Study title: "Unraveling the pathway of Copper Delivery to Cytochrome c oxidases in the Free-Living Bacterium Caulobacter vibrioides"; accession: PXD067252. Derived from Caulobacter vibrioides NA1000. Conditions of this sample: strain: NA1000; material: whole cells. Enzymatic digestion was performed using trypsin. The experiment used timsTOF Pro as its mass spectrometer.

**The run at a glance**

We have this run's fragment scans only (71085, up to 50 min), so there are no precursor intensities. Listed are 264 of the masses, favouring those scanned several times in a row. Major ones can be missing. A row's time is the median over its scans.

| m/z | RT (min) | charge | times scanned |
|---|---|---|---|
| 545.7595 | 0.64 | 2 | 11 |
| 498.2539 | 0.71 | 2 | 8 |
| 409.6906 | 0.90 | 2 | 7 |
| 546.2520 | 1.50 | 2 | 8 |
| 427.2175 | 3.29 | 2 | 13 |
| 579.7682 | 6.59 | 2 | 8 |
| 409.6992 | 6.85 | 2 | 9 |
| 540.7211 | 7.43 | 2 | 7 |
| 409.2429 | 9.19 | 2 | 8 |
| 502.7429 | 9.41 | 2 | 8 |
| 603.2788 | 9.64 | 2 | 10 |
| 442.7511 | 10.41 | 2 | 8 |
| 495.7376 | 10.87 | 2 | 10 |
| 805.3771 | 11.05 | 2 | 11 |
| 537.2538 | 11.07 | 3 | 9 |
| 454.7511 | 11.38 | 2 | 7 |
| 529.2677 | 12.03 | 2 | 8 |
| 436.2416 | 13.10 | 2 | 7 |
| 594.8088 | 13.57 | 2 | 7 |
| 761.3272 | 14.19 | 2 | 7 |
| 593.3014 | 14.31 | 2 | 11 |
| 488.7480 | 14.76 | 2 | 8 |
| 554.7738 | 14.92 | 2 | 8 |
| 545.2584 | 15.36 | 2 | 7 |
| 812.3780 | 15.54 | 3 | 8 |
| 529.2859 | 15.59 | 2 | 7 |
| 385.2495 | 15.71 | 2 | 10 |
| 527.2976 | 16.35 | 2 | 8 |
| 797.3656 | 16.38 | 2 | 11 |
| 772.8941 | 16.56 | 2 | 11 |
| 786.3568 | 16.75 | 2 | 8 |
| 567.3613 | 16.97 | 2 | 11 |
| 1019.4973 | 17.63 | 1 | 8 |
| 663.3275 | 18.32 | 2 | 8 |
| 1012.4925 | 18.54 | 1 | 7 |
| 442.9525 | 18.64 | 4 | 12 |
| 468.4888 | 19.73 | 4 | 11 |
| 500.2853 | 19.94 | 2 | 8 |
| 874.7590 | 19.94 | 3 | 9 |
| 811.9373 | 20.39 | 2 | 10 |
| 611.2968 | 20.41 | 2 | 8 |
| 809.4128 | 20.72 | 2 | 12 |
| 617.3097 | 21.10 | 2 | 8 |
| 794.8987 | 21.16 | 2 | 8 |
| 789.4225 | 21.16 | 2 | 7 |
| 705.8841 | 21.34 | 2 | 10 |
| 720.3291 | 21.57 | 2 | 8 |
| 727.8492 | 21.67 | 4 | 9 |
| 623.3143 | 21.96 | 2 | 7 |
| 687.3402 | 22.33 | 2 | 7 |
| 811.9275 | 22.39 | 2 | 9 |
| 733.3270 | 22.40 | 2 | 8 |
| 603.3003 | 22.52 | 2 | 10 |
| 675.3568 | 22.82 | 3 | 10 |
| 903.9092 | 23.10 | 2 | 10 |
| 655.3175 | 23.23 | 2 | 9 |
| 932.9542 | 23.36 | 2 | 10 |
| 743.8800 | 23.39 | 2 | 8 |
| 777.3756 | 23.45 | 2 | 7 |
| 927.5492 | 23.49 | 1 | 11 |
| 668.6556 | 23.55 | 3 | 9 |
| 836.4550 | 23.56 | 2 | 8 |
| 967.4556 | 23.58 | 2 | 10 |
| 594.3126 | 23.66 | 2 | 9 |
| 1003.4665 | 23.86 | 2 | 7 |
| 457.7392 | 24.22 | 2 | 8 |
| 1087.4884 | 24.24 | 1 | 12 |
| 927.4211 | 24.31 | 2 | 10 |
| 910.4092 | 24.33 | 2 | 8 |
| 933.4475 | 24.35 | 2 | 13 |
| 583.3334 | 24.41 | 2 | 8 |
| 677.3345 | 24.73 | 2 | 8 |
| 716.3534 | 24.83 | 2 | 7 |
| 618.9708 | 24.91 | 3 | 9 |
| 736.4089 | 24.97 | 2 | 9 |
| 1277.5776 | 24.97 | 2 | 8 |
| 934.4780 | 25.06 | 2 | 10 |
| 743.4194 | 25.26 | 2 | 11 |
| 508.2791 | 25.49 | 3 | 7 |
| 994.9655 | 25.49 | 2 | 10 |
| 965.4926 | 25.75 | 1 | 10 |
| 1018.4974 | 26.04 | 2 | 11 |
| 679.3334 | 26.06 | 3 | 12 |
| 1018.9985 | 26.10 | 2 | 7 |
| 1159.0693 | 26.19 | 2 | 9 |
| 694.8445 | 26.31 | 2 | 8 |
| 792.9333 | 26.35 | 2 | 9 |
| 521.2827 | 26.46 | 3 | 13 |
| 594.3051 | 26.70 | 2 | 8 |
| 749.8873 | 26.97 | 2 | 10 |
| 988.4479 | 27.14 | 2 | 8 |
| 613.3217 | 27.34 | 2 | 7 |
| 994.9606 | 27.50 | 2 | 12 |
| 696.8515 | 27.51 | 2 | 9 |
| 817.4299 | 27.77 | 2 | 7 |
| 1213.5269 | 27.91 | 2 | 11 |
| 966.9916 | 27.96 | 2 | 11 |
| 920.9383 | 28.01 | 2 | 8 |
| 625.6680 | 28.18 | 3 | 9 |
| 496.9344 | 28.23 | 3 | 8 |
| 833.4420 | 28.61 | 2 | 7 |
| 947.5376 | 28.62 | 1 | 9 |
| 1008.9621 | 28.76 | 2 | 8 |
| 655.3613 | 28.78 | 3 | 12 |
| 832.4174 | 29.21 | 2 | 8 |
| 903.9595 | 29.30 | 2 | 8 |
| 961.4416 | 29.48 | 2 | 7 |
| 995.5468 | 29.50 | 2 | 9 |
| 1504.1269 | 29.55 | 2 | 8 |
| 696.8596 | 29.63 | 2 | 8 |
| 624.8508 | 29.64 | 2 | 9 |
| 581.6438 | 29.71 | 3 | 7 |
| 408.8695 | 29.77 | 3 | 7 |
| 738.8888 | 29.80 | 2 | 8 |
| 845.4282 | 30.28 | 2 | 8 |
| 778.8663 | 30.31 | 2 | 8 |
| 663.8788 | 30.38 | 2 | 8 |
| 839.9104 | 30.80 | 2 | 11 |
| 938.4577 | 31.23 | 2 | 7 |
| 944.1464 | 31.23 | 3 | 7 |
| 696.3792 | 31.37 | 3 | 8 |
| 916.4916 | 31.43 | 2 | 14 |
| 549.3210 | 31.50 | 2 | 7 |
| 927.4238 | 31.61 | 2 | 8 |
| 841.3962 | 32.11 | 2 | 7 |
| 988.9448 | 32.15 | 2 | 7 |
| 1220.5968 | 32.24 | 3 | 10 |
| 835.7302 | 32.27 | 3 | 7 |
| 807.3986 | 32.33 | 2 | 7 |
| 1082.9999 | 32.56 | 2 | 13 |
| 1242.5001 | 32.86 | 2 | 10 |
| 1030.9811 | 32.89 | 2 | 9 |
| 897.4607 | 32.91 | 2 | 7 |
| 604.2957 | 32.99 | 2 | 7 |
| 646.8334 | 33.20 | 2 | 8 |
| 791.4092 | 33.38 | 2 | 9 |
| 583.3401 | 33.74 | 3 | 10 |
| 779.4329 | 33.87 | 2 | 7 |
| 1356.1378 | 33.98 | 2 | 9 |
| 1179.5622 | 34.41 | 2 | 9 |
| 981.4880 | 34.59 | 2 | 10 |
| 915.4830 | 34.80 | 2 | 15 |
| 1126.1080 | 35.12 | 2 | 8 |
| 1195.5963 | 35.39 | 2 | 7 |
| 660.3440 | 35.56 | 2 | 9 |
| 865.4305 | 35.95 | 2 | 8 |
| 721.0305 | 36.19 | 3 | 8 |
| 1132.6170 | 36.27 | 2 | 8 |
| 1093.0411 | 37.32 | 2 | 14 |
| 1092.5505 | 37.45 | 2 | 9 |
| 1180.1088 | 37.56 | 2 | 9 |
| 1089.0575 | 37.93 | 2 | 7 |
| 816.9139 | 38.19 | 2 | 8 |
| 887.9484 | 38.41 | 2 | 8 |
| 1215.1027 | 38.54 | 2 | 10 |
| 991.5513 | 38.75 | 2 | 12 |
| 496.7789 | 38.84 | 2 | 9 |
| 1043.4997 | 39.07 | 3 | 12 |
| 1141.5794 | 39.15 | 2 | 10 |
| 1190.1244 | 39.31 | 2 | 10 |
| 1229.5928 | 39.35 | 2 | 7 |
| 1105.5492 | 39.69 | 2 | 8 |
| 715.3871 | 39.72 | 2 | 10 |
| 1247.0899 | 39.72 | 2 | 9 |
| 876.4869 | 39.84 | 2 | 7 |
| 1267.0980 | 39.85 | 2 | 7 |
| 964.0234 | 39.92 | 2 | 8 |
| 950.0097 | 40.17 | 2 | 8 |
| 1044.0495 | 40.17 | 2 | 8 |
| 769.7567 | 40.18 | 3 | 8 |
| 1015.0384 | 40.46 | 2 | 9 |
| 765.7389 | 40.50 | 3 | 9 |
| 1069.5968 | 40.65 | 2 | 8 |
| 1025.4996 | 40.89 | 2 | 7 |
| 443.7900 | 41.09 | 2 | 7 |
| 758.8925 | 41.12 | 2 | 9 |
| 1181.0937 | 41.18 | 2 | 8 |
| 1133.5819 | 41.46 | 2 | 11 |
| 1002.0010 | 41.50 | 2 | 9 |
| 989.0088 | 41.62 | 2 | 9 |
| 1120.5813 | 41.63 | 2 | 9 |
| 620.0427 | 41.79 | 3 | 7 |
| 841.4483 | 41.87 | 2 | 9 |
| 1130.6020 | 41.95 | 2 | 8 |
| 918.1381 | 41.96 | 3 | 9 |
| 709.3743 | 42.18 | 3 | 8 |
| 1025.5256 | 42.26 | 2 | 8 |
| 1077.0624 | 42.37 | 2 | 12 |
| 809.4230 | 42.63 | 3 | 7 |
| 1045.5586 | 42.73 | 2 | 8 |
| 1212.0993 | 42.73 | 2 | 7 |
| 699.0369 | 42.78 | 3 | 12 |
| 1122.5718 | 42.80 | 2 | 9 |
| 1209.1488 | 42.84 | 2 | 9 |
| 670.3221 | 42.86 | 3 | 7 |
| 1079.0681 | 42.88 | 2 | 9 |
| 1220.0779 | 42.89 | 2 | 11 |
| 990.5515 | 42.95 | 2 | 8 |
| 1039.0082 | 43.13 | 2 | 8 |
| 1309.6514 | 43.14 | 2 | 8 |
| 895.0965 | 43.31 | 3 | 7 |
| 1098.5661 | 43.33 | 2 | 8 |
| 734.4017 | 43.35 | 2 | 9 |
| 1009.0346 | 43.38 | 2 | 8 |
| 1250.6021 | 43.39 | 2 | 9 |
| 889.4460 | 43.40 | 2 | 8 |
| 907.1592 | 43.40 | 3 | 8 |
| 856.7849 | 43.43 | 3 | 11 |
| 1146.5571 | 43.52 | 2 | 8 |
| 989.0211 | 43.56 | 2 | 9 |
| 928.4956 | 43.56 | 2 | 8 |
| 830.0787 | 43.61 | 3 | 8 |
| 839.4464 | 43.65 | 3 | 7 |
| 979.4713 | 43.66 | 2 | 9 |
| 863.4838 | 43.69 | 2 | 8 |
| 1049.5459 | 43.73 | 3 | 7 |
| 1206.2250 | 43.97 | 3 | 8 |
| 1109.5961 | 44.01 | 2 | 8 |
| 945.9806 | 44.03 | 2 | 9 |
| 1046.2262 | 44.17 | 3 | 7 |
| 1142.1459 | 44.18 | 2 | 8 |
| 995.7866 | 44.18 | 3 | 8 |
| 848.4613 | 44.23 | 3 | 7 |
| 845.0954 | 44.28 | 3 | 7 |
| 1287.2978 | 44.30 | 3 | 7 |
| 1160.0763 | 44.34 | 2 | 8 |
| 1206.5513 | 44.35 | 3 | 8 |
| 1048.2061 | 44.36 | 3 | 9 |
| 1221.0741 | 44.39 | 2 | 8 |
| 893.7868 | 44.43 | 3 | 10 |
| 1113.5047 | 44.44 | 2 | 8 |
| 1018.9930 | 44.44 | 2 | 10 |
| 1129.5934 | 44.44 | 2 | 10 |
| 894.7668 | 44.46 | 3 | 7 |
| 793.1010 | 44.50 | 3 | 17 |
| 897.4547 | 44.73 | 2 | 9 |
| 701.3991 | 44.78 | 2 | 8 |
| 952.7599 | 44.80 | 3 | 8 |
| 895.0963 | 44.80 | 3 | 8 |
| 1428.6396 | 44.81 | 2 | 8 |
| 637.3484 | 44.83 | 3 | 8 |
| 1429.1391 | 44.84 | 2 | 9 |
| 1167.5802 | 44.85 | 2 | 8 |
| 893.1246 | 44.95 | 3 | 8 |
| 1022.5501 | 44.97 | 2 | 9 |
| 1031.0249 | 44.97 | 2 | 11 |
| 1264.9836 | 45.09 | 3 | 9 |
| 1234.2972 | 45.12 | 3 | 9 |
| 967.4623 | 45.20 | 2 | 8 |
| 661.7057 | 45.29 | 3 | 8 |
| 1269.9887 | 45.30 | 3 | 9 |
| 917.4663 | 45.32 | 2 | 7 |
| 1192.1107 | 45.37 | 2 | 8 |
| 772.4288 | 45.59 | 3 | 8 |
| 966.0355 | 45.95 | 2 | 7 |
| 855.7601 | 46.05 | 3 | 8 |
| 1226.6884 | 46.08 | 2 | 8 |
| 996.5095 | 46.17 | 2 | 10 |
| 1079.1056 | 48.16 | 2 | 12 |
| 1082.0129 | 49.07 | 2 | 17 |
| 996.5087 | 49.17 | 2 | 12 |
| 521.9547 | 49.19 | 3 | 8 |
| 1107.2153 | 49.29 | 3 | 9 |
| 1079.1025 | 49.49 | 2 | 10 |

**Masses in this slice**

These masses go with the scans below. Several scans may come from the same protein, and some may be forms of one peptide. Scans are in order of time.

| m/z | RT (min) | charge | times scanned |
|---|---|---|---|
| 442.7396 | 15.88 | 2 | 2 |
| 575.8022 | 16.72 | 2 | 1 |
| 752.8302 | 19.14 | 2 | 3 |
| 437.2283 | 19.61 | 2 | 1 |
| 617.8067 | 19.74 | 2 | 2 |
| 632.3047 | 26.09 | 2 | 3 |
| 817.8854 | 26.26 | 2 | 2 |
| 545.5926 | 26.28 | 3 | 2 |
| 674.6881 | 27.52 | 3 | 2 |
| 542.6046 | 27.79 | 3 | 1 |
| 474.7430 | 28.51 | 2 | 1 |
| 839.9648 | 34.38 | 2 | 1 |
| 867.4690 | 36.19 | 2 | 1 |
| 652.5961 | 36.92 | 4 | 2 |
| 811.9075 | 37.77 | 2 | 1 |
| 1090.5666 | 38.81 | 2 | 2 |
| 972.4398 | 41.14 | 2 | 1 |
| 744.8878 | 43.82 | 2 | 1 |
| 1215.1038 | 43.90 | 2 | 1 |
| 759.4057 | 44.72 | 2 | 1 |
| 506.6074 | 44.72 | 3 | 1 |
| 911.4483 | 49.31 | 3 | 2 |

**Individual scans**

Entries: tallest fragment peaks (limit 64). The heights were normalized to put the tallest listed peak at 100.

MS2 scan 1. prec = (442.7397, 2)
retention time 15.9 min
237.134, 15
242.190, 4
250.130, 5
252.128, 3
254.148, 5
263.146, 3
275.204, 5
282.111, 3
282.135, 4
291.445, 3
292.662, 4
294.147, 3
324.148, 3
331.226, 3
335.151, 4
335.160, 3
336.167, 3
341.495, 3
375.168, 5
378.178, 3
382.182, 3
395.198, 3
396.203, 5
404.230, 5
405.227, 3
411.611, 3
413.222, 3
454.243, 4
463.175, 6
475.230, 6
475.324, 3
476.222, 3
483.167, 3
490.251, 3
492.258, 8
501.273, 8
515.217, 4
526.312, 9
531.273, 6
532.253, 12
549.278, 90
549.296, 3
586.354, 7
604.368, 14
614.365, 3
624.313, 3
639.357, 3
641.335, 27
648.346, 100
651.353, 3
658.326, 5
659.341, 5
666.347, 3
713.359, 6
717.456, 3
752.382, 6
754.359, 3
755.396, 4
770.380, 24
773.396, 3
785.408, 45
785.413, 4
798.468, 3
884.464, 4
Putative peptide: VHVGPGYR, probability 0.99
Source protein: Toxin protein higB (higB, A0A0H3CE12)
Fragment ions:
mz,ion
395.198,y3
492.258,y4
549.278,y5
648.346,y6
785.408,y7
237.134,b2
378.178,y3-NH3
475.230,y4-NH3
532.253,y5-NH3
254.148,int. VGP
375.168,int. GPGY

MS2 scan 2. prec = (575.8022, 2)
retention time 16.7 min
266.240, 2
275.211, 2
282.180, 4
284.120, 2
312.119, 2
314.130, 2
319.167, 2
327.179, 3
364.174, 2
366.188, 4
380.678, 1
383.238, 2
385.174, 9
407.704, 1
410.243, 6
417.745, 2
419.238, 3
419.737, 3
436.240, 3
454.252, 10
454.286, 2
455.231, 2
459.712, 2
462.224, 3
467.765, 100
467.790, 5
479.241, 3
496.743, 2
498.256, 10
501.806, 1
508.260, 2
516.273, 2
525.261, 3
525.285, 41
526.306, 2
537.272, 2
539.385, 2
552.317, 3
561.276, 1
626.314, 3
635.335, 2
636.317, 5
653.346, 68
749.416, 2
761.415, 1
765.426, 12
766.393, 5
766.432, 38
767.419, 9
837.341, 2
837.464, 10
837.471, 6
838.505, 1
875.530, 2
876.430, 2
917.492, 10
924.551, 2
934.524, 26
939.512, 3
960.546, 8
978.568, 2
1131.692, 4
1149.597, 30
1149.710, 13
Putative peptide: TDPALQAAHAR, probability 0.99
Source protein: Alkaline phosphatase (CCNA_00487, A0A0H3C5Z5)
Fragment ions:
mz,ion
454.252,y4
525.285,y5
653.346,y6
327.179,y6²⁺
766.432,y7
837.471,y8
419.238,y8²⁺
934.524,y9
467.765,y9²⁺
314.130,b3
385.174,b4
498.256,b5
626.314,b6
366.188,y3-NH3
436.240,y4-H2O
508.260,y5-NH3
636.317,y6-NH3
749.416,y7-NH3
917.492,y9-NH3
516.273,y10-H2O²⁺
282.180,int. PAL
410.243,int. PALQ
552.317,int. PALQAA
419.737,y8²⁺ 13C

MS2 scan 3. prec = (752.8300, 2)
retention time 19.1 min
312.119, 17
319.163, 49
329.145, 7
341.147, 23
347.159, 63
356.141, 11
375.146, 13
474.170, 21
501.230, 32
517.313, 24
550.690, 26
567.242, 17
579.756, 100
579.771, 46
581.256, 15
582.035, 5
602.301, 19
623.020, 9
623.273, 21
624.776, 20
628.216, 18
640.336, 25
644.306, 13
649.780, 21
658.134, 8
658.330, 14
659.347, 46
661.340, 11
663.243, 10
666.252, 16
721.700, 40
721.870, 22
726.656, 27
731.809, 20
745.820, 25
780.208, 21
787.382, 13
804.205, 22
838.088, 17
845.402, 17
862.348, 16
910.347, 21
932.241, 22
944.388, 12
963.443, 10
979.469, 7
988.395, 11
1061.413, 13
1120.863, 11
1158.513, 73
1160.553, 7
Putative peptide: unassigned

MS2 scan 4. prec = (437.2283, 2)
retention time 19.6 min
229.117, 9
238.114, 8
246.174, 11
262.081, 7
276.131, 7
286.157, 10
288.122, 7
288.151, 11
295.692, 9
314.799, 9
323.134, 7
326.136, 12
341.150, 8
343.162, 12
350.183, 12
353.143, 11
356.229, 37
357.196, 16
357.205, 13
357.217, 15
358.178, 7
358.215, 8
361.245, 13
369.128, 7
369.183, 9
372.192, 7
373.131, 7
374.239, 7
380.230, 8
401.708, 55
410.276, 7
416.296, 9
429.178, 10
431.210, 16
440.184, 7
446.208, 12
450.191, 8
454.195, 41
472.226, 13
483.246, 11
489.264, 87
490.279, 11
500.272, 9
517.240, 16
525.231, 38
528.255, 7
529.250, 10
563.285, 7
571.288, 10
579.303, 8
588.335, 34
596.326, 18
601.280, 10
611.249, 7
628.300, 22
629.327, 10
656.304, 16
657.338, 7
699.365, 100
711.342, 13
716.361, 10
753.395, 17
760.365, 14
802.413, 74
Putative peptide: AMT[Dehydrated]VDQVK, probability 0.90
Source protein: Queuine tRNA-ribosyltransferase (tgt, Q9A7Y1)
Fragment ions:
mz,ion
374.239,y3
489.264,y4
588.335,y5
802.413,y7
401.708,y7²⁺
356.229,y3-H2O
357.217,y3-NH3
286.157,y5-NH3²⁺
611.249,b6-NH3
343.162,int. VDQ
429.178,int. MT[Dehydrated]VD

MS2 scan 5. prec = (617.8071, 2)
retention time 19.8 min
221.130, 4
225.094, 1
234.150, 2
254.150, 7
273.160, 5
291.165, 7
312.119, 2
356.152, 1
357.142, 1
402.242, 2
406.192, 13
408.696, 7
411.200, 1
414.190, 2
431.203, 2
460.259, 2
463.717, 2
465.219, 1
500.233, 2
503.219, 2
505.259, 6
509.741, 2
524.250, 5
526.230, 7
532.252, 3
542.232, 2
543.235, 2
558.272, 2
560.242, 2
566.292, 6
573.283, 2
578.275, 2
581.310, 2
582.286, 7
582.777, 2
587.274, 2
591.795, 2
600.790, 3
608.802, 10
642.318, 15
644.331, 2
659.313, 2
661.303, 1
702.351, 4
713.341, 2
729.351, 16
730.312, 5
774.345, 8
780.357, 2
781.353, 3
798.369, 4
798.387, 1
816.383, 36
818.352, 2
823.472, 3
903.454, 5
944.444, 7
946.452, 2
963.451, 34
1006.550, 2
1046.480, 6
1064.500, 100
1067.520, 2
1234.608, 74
Putative peptide: AVTFSSHVDGSK, probability 0.99
Source protein: Queuine tRNA-ribosyltransferase (tgt, Q9A7Y1)
Fragment ions:
mz,ion
291.165,y3
406.192,y4
505.259,y5
642.318,y6
729.351,y7
816.383,y8
408.696,y8²⁺
963.451,y9
1064.500,y10
582.286,y11²⁺
944.444,b9
798.369,y8-H2O
1046.480,y10-H2O
573.283,y11-H2O²⁺
254.150,b3-H2O
463.717,b9-H2O²⁺
608.802,prec-H2O²⁺
1234.608,prec
411.200,int. SSHV

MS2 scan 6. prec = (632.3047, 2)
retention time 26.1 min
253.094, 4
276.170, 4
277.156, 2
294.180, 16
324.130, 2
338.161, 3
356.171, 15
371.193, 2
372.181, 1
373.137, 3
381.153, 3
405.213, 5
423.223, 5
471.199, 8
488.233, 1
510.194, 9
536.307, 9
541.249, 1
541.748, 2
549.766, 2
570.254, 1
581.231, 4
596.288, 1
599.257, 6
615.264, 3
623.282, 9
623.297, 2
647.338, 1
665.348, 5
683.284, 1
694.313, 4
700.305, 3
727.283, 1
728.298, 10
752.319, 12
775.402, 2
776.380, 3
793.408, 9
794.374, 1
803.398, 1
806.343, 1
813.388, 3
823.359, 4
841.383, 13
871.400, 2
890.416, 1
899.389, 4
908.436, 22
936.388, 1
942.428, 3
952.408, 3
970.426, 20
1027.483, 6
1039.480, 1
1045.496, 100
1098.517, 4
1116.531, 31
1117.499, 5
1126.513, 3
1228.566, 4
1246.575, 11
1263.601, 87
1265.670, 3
Putative peptide: FAHDQELEFK, probability 0.99
Source protein: DUF1476 domain-containing protein (CCNA_02575, A0A0H3CAW0)
Fragment ions:
mz,ion
294.180,y2
423.223,y3
536.307,y4
665.348,y5
793.408,y6
908.436,y7
1045.496,y8
1116.531,y9
356.171,b3
471.199,b4
599.257,b5
728.298,b6
841.383,b7
970.426,b8
1117.499,b9
276.170,y2-H2O
277.156,y2-NH3
405.213,y3-H2O
647.338,y5-H2O
775.402,y6-H2O
776.380,y6-NH3
1027.483,y8-H2O
1098.517,y9-H2O
549.766,y9-H2O²⁺
338.161,b3-H2O
952.408,b8-H2O
700.305,a6
813.388,a7
942.428,a8
623.297,prec-H2O²⁺
1263.601,prec
253.094,int. HD
324.130,int. AHD
371.193,int. QEL
373.137,int. DQE
381.153,int. HDQ
510.194,int. HDQE

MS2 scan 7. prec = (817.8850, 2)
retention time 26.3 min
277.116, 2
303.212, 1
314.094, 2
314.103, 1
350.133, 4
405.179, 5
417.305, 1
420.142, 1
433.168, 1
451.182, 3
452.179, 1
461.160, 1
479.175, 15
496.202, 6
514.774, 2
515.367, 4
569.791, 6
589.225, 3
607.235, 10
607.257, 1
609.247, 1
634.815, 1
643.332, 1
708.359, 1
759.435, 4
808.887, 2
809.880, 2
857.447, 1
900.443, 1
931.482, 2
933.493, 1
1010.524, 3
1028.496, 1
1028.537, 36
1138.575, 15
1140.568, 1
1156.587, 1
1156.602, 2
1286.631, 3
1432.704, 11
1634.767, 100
Putative peptide: SDFEQPGDEDVLRK, probability 0.99
Source protein: DUF1476 domain-containing protein (CCNA_02575, A0A0H3CAW0)
Fragment ions:
mz,ion
303.212,y2
515.367,y4
759.435,y6
931.482,y8
1028.537,y9
514.774,y9²⁺
1156.602,y10
643.332,y11²⁺
1432.704,y12
350.133,b3
479.175,b4
607.235,b5
857.447,y7-NH3
1010.524,y9-H2O
1138.575,y10-H2O
569.791,y10-H2O²⁺
634.815,y11-NH3²⁺
461.160,b4-H2O
589.225,b5-H2O
451.182,a4
808.887,prec-H2O²⁺
1634.767,prec
277.116,int. FE
405.179,int. FEQ

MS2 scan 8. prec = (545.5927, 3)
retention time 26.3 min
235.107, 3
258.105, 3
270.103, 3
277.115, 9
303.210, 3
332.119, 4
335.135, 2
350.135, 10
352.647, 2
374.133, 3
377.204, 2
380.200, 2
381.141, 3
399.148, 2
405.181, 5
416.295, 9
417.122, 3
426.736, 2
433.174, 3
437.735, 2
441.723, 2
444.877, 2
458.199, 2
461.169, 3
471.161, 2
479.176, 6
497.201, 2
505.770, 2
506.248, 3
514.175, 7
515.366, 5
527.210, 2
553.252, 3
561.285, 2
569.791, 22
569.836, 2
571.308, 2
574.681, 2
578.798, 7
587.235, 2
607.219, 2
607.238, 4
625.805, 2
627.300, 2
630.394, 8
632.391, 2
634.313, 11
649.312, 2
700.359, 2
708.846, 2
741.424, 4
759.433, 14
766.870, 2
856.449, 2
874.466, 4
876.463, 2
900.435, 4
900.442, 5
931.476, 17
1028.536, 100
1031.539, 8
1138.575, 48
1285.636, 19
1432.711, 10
Same neutral mass as scan 7, at another charge and at about the same time. Shared peaks include scan 7's b4, b5, y2, y4, y6, y8, y9 and y12.
Putative peptide: SDFEQPGDEDVLRK, probability 0.99
Source protein: DUF1476 domain-containing protein (CCNA_02575, A0A0H3CAW0)
Fragment ions:
mz,ion
303.210,y2
416.295,y3
515.366,y4
630.394,y5
759.433,y6
874.466,y7
437.735,y7²⁺
931.476,y8
1028.536,y9
578.798,y10²⁺
1285.636,y11
1432.711,y12
350.135,b3
479.176,b4
607.238,b5
741.424,y6-H2O
856.449,y7-H2O
505.770,y9-H2O²⁺
1138.575,y10-H2O
569.791,y10-H2O²⁺
634.313,y11-H2O²⁺
332.119,b3-H2O
461.169,b4-H2O
399.148,int. PGDE
417.122,int. GDED
514.175,int. PGDED

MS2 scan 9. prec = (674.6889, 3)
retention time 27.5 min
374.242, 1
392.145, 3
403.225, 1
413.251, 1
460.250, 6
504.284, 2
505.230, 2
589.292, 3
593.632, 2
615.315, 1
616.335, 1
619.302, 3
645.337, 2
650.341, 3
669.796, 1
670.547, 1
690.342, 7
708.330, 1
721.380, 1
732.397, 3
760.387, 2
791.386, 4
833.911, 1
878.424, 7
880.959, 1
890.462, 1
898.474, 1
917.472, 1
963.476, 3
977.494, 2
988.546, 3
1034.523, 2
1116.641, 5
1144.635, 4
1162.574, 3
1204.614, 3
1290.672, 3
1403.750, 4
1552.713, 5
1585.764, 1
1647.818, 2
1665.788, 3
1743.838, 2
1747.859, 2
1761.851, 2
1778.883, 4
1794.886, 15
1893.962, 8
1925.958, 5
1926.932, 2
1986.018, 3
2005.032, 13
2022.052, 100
Putative peptide: KVFEDLKGAGVSTTEGEVR, probability 0.99
Source protein: DUF1476 domain-containing protein (CCNA_02575, A0A0H3CAW0)
Fragment ions:
mz,ion
403.225,y3
460.250,y4
589.292,y5
690.342,y6
791.386,y7
878.424,y8
977.494,y9
1034.523,y10
1162.574,y12
1290.672,y13
1403.750,y14
1647.818,y16
1794.886,y17
1893.962,y18
504.284,b4
619.302,b5
732.397,b6
988.546,b9
1144.635,b11
616.335,b12²⁺
1116.641,a11
2022.052,prec
392.145,int. FED
505.230,int. FEDL

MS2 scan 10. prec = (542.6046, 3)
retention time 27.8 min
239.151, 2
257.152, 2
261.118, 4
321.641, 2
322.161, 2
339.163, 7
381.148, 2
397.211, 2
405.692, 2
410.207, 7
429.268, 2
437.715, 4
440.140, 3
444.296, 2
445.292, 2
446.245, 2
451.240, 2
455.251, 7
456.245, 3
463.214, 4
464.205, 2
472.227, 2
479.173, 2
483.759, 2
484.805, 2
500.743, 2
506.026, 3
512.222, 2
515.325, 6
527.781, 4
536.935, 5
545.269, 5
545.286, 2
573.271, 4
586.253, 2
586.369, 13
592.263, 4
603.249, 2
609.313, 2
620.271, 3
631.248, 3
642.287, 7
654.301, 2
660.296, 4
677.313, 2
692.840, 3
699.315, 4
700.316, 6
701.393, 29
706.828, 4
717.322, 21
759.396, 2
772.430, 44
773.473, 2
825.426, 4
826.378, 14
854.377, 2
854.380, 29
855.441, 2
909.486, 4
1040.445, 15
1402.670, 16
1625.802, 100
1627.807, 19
Putative peptide: QLDAYS[Dehydrated]GHADAAGLVR, probability 0.55; alternatively QLD[Dehydrated]AYSGHADAAGLVR, probability 0.30
The doubt is over which residue is modified.
Source protein: Metallo-beta-lactamase protein (CCNA_00854, A0A0H3C7Z2)
Fragment ions (first sequence):
mz,ion
444.296,y4
515.325,y5
586.369,y6
701.393,y7
772.430,y8
909.486,y9
455.251,y9²⁺
483.759,y10²⁺
692.840,y14²⁺
660.296,b6
717.322,b7
854.380,b8
463.214,b9²⁺
1040.445,b10
620.271,b13²⁺
446.245,y9-H2O²⁺
339.163,b3-H2O
410.207,b4-H2O
573.271,b5-H2O
642.287,b6-H2O
699.315,b7-H2O
512.222,b10-NH3²⁺
536.935,prec-NH3³⁺
1625.802,prec

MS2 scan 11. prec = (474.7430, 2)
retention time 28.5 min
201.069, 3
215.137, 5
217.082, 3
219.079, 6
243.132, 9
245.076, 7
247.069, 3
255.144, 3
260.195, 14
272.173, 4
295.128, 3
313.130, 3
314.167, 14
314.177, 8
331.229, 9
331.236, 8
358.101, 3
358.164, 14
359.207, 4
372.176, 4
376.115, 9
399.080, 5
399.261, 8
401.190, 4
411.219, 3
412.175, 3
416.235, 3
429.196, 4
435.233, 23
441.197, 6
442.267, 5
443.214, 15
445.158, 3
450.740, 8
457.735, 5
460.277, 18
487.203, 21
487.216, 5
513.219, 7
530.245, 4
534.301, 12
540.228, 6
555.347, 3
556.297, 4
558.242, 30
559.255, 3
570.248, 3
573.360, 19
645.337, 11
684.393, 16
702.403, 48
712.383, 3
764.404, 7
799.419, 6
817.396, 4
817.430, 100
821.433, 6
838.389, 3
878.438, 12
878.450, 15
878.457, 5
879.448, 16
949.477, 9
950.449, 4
Putative peptide: MDELEAIK, probability 0.90
Source protein: Chemotaxis protein CheA (cheAI, A0A0H3C5E9)
Fragment ions:
mz,ion
260.195,y2
331.236,y3
460.277,y4
573.360,y5
702.403,y6
817.430,y7
376.115,b3
442.267,y4-H2O
555.347,y5-H2O
684.393,y6-H2O
799.419,y7-H2O
358.101,b3-H2O
219.079,a2
215.137,int. EL-CO
217.082,int. DE-CO
243.132,int. EL
245.076,int. DE
372.176,int. ELE
443.214,int. ELEA
487.203,int. DELE

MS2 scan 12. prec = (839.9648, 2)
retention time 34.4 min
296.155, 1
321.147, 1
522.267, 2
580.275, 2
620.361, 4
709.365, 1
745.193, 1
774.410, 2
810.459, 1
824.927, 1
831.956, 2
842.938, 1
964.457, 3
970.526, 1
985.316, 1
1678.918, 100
Putative peptide: GLPGDLRPVGGGVSELR, probability 0.60; alternatively another sequence or form, probability 0.40
Source protein: Toxin protein higB (higB, A0A0H3CE12), if the peptide is right
Fragment ions:
mz,ion
774.410,y8
970.526,y10
620.361,y12²⁺
1678.918,prec

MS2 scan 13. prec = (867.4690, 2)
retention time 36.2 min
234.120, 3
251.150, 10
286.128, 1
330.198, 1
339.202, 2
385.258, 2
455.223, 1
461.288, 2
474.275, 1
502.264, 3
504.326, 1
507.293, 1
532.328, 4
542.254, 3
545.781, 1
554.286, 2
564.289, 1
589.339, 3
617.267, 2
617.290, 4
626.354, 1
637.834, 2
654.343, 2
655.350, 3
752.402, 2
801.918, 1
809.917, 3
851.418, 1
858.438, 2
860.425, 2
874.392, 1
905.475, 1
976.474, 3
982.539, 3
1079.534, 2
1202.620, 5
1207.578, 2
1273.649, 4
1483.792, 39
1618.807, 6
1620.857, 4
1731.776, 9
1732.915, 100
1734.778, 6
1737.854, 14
Putative peptide: LHPIAGYDPSLANPLR, probability 0.90
Source protein: CoA pyrophosphatase (CCNA_00412, A0A0H3C5T9)
Fragment ions:
mz,ion
385.258,y3
982.539,y9
1202.620,y11
1273.649,y12
1483.792,y14
1620.857,y15
251.150,b2
461.288,b4
532.328,b5
589.339,b6
752.402,b7
564.289,y10-H2O²⁺
801.918,y15-H2O²⁺
330.198,b3-H2O
339.202,int. PIAG
502.264,int. PIAGY
617.290,int. PIAGYD

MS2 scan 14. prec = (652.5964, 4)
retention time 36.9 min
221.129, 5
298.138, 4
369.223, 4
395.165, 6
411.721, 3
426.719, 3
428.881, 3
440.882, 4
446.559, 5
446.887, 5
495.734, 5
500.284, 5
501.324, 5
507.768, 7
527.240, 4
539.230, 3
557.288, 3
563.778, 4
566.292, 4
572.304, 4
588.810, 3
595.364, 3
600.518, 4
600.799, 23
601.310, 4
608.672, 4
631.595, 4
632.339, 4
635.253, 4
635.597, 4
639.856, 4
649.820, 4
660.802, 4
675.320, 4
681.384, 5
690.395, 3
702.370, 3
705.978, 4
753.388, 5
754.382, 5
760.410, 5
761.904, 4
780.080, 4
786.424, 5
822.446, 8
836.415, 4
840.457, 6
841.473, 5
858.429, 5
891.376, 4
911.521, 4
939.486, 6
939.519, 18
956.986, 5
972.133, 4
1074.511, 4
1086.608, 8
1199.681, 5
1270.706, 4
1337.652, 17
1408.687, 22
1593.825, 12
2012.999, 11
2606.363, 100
Putative peptide: DRLPITGSVFLAHGEPDATEGLRR, probability 0.90
Source protein: Metallo-beta-lactamase protein (CCNA_00854, A0A0H3C7Z2)
Fragment ions:
mz,ion
501.324,y4
507.768,y9²⁺
600.799,y11²⁺
1337.652,y12
446.559,y12³⁺
1408.687,y13
2012.999,y19
595.364,b5
840.457,b8
939.519,b9
1086.608,b10
1199.681,b11
1270.706,b12
1593.825,b15
563.778,y10-NH3²⁺
822.446,b8-H2O
411.721,b8-H2O²⁺
395.165,int. AHGE

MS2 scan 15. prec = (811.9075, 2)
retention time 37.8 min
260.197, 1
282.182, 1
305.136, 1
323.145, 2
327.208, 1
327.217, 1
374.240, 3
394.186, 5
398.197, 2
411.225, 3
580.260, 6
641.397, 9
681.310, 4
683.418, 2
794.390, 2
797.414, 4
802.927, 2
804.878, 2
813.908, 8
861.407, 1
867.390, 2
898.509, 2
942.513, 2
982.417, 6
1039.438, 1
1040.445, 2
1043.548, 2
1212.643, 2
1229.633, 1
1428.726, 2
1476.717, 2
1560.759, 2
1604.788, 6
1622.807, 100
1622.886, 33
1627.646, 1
Putative peptide: HGQAWTWDGPINLK, probability 0.99
Source protein: Queuine tRNA-ribosyltransferase (tgt, Q9A7Y1)
Fragment ions:
mz,ion
260.197,y2
374.240,y3
641.397,y6
942.513,y8
1043.548,y9
1229.633,y10
1428.726,y12
323.145,b3
394.186,b4
580.260,b5
681.310,b6
867.390,b7
982.417,b8
1039.438,b9
305.136,b3-H2O
1622.807,prec

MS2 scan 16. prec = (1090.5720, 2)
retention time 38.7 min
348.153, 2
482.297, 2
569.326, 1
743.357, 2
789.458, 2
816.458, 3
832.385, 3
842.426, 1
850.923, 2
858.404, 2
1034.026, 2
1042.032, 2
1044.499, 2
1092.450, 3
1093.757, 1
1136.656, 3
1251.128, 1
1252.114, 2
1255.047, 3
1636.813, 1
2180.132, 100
Putative peptide: LPITGSVFLAHGEPDATEGLR, probability 0.60; alternatively another sequence or form, probability 0.40
Source protein: Metallo-beta-lactamase protein (CCNA_00854, A0A0H3C7Z2), if the peptide is right
Fragment ions:
mz,ion
1044.499,y10
1034.026,y20²⁺
482.297,b5
569.326,b6
1136.656,b11
743.357,y7-H2O
2180.132,prec

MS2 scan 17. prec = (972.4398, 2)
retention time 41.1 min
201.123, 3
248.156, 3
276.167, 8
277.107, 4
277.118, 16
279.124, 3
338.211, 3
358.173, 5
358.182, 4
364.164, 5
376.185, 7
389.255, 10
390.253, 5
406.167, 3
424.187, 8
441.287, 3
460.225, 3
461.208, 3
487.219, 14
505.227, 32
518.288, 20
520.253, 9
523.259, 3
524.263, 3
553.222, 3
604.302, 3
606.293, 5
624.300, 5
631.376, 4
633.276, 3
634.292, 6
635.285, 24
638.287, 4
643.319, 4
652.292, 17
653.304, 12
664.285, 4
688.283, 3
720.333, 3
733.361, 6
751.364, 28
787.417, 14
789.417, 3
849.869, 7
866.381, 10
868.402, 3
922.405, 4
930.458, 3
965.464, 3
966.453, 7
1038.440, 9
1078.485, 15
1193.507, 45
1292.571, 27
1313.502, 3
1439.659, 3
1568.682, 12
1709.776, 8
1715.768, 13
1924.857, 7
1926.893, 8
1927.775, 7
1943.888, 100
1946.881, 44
Putative peptide: EVFEFVDGDC[Carbamidomethyl]DLEITR, probability 0.99
Source protein: Chemotaxis protein CheA (cheAI, A0A0H3C5E9)
Fragment ions:
mz,ion
276.167,y2
389.255,y3
518.288,y4
631.376,y5
1078.485,y9
1193.507,y10
1292.571,y11
1439.659,y12
720.333,y12²⁺
1568.682,y13
1715.768,y14
376.185,b3
505.227,b4
652.292,b5
751.364,b6
866.381,b7
1038.440,b9
1313.502,b11
638.287,y11-NH3²⁺
849.869,y14-NH3²⁺
358.173,b3-H2O
487.219,b4-H2O
634.292,b5-H2O
733.361,b6-H2O
201.123,a2
624.300,a5
277.118,int. FE
424.187,int. FEF

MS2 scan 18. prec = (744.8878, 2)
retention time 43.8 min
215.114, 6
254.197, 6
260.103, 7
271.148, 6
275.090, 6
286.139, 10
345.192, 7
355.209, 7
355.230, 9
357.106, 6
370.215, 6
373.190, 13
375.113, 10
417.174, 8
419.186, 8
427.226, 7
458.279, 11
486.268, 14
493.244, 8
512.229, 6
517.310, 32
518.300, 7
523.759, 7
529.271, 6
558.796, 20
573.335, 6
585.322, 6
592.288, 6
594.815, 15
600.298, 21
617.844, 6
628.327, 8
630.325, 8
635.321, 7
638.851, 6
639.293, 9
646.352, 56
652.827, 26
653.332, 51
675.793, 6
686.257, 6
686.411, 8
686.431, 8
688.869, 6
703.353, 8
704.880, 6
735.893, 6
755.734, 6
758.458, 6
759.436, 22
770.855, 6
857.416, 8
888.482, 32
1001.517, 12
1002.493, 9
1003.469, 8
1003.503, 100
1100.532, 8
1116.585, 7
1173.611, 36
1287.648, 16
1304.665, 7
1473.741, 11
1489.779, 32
Putative peptide: LAMGLDELEQLTR, probability 0.99
Source protein: Chemotaxis protein CheA (cheAI, A0A0H3C5E9)
Fragment ions:
mz,ion
517.310,y4
646.352,y5
759.436,y6
888.482,y7
1003.503,y8
1116.585,y9
558.796,y9²⁺
1173.611,y10
1304.665,y11
652.827,y11²⁺
373.190,b4
486.268,b5
1100.532,b10
493.244,y8-H2O²⁺
345.192,a4
458.279,a5
735.893,prec-H2O²⁺
286.139,int. GLD

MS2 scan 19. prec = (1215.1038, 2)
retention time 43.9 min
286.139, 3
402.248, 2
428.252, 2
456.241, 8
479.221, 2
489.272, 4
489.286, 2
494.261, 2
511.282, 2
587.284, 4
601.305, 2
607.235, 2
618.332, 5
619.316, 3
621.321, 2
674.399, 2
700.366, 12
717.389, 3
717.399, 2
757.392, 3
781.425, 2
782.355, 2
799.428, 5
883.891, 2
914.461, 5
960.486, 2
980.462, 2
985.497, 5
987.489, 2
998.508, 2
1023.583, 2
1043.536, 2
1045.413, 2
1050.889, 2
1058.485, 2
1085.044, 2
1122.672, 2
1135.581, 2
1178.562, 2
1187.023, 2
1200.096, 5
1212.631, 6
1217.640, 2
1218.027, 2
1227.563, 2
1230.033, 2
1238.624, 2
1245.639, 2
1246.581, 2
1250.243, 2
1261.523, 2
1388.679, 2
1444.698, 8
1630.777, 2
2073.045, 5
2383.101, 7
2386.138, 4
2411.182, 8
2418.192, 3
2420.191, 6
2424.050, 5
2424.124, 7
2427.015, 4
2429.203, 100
Putative peptide: DLGAVMLVDAGGIQENEVESLNR, probability 0.99
Source protein: Metallo-beta-lactamase protein (CCNA_00854, A0A0H3C7Z2)
Fragment ions:
mz,ion
402.248,y3
489.272,y4
618.332,y5
717.389,y6
960.486,y8
1444.698,y13
1630.777,y15
987.489,y18²⁺
2073.045,y19
286.139,b3
456.241,b5
587.284,b6
700.366,b7
799.428,b8
914.461,b9
985.497,b10
1212.631,b13
601.305,y5-NH3
781.425,b8-H2O
428.252,a5
2429.203,prec

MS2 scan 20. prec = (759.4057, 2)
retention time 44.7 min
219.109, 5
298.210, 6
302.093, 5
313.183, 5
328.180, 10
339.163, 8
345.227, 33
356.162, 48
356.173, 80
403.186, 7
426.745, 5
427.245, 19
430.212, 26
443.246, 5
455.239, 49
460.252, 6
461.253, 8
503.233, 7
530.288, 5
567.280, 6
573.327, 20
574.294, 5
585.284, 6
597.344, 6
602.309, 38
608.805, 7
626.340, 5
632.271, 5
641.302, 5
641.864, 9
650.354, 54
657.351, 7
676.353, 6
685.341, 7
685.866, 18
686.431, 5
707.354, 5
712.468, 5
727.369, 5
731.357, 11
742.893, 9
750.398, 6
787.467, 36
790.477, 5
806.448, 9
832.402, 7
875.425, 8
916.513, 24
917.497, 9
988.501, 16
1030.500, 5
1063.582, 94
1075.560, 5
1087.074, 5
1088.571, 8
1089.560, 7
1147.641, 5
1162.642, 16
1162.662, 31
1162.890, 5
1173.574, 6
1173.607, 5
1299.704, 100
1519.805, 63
Putative peptide: FAHVFETLLDAVR, probability 0.99
Source protein: Chemotaxis protein CheA (cheAI, A0A0H3C5E9)
Fragment ions:
mz,ion
345.227,y3
460.252,y4
573.327,y5
686.431,y6
787.467,y7
916.513,y8
1063.582,y9
1162.642,y10
1299.704,y11
650.354,y11²⁺
685.866,y12²⁺
219.109,b2
356.173,b3
455.239,b4
602.309,b5
731.357,b6
832.402,b7
1173.607,b10
328.180,a3
427.245,a4
750.398,prec-H2O²⁺

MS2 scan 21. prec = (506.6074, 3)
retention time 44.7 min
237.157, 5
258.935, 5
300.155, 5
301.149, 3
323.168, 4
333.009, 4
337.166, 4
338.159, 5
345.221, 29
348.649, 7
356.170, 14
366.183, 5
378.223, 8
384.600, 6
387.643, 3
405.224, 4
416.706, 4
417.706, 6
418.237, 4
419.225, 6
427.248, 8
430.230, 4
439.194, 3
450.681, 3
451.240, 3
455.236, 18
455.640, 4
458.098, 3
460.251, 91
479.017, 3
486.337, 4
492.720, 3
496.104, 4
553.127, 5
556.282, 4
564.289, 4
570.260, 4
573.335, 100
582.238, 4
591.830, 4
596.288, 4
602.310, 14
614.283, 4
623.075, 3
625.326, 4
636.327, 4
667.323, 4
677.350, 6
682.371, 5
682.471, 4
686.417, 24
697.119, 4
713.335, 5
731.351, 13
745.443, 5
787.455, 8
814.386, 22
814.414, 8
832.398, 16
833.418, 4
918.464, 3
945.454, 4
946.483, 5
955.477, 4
The same neutral mass as scan 20, in a different charge state and at about the same time. The peaks in common include scan 20's b5, b6, b7, y3, y4, y5, y6 and y7.
Putative peptide: FAHVFETLLDAVR, probability 0.99
Source protein: Chemotaxis protein CheA (cheAI, A0A0H3C5E9)
Fragment ions:
mz,ion
345.221,y3
460.251,y4
573.335,y5
686.417,y6
787.455,y7
356.170,b3
455.236,b4
602.310,b5
731.351,b6
366.183,b6²⁺
832.398,b7
416.706,b7²⁺
677.350,y12-NH3²⁺
338.159,b3-H2O
713.335,b6-H2O
814.386,b7-H2O
427.248,a4
300.155,int. LDA

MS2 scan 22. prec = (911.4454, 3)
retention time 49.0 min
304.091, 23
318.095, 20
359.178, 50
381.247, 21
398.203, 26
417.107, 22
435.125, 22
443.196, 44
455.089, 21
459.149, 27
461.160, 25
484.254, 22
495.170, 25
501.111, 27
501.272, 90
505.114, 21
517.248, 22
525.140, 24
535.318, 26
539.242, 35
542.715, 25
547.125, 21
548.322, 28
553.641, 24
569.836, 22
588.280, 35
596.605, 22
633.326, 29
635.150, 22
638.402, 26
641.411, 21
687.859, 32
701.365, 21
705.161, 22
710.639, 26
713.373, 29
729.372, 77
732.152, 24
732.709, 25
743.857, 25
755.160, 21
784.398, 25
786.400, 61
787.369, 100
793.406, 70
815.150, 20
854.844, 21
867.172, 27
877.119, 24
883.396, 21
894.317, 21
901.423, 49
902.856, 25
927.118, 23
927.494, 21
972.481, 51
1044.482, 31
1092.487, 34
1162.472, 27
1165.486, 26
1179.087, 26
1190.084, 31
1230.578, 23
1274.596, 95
Putative peptide: not identified

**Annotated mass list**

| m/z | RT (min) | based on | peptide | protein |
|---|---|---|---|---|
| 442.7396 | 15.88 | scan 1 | VHVGPGYR | higB |
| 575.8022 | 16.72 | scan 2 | TDPALQAAHAR | Alkaline phosphatase (A0A0H3C5Z5) |
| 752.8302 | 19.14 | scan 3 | unassigned | - |
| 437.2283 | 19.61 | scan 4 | AMT[Dehydrated]VDQVK | tgt |
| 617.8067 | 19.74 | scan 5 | AVTFSSHVDGSK | tgt |
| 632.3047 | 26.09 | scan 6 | FAHDQELEFK | DUF1476 domain-containing protein (A0A0H3CAW0) |
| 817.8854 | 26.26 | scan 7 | SDFEQPGDEDVLRK | DUF1476 domain-containing protein (A0A0H3CAW0) |
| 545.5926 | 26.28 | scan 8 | SDFEQPGDEDVLRK | DUF1476 domain-containing protein (A0A0H3CAW0) |
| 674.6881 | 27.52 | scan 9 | KVFEDLKGAGVSTTEGEVR | DUF1476 domain-containing protein (A0A0H3CAW0) |
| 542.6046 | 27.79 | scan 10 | QLDAYS[Dehydrated]GHADAAGLVR (site uncertain) | Metallo-beta-lactamase protein (A0A0H3C7Z2) |
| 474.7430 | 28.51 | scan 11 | MDELEAIK | cheAI |
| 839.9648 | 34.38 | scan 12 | GLPGDLRPVGGGVSELR (uncertain) | higB, if the peptide is right |
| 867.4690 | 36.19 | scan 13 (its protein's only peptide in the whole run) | LHPIAGYDPSLANPLR | CoA pyrophosphatase (A0A0H3C5T9) (rests on one peptide) |
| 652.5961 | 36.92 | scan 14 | DRLPITGSVFLAHGEPDATEGLRR | Metallo-beta-lactamase protein (A0A0H3C7Z2) |
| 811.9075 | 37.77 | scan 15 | HGQAWTWDGPINLK | tgt |
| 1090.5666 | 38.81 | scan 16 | LPITGSVFLAHGEPDATEGLR (uncertain) | Metallo-beta-lactamase protein (A0A0H3C7Z2), if the peptide is right |
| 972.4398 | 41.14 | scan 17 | EVFEFVDGDC[Carbamidomethyl]DLEITR | cheAI |
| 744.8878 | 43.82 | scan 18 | LAMGLDELEQLTR | cheAI |
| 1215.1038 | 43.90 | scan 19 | DLGAVMLVDAGGIQENEVESLNR | Metallo-beta-lactamase protein (A0A0H3C7Z2) |
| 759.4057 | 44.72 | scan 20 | FAHVFETLLDAVR | cheAI |
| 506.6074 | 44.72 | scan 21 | FAHVFETLLDAVR | cheAI |
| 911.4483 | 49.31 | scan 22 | unassigned | - |

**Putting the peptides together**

- Scans 4, 5 and 15: 3 peptides of Queuine tRNA-ribosyltransferase (tgt, Q9A7Y1). These scans cover residues 43-50, 111-122 and 277-290 of its 371 residues.
- Scans 6, 7, 8 and 9: 3 peptides of DUF1476 domain-containing protein (CCNA_02575, A0A0H3CAW0). These scans cover residues 15-24 and 56-87 of its 104 residues.
- Scans 10, 14 and 19: 3 peptides of Metallo-beta-lactamase protein (CCNA_00854, A0A0H3C7Z2). These scans cover residues 92-114, 400-415 and 419-442 of its 530 residues. Scan 16 may belong here too.
- Scans 11, 17, 18, 20 and 21: 4 peptides of Chemotaxis protein CheA (cheAI, A0A0H3C5E9). These scans cover residues 1-8, 64-76, 261-276 and 401-413 of its 762 residues.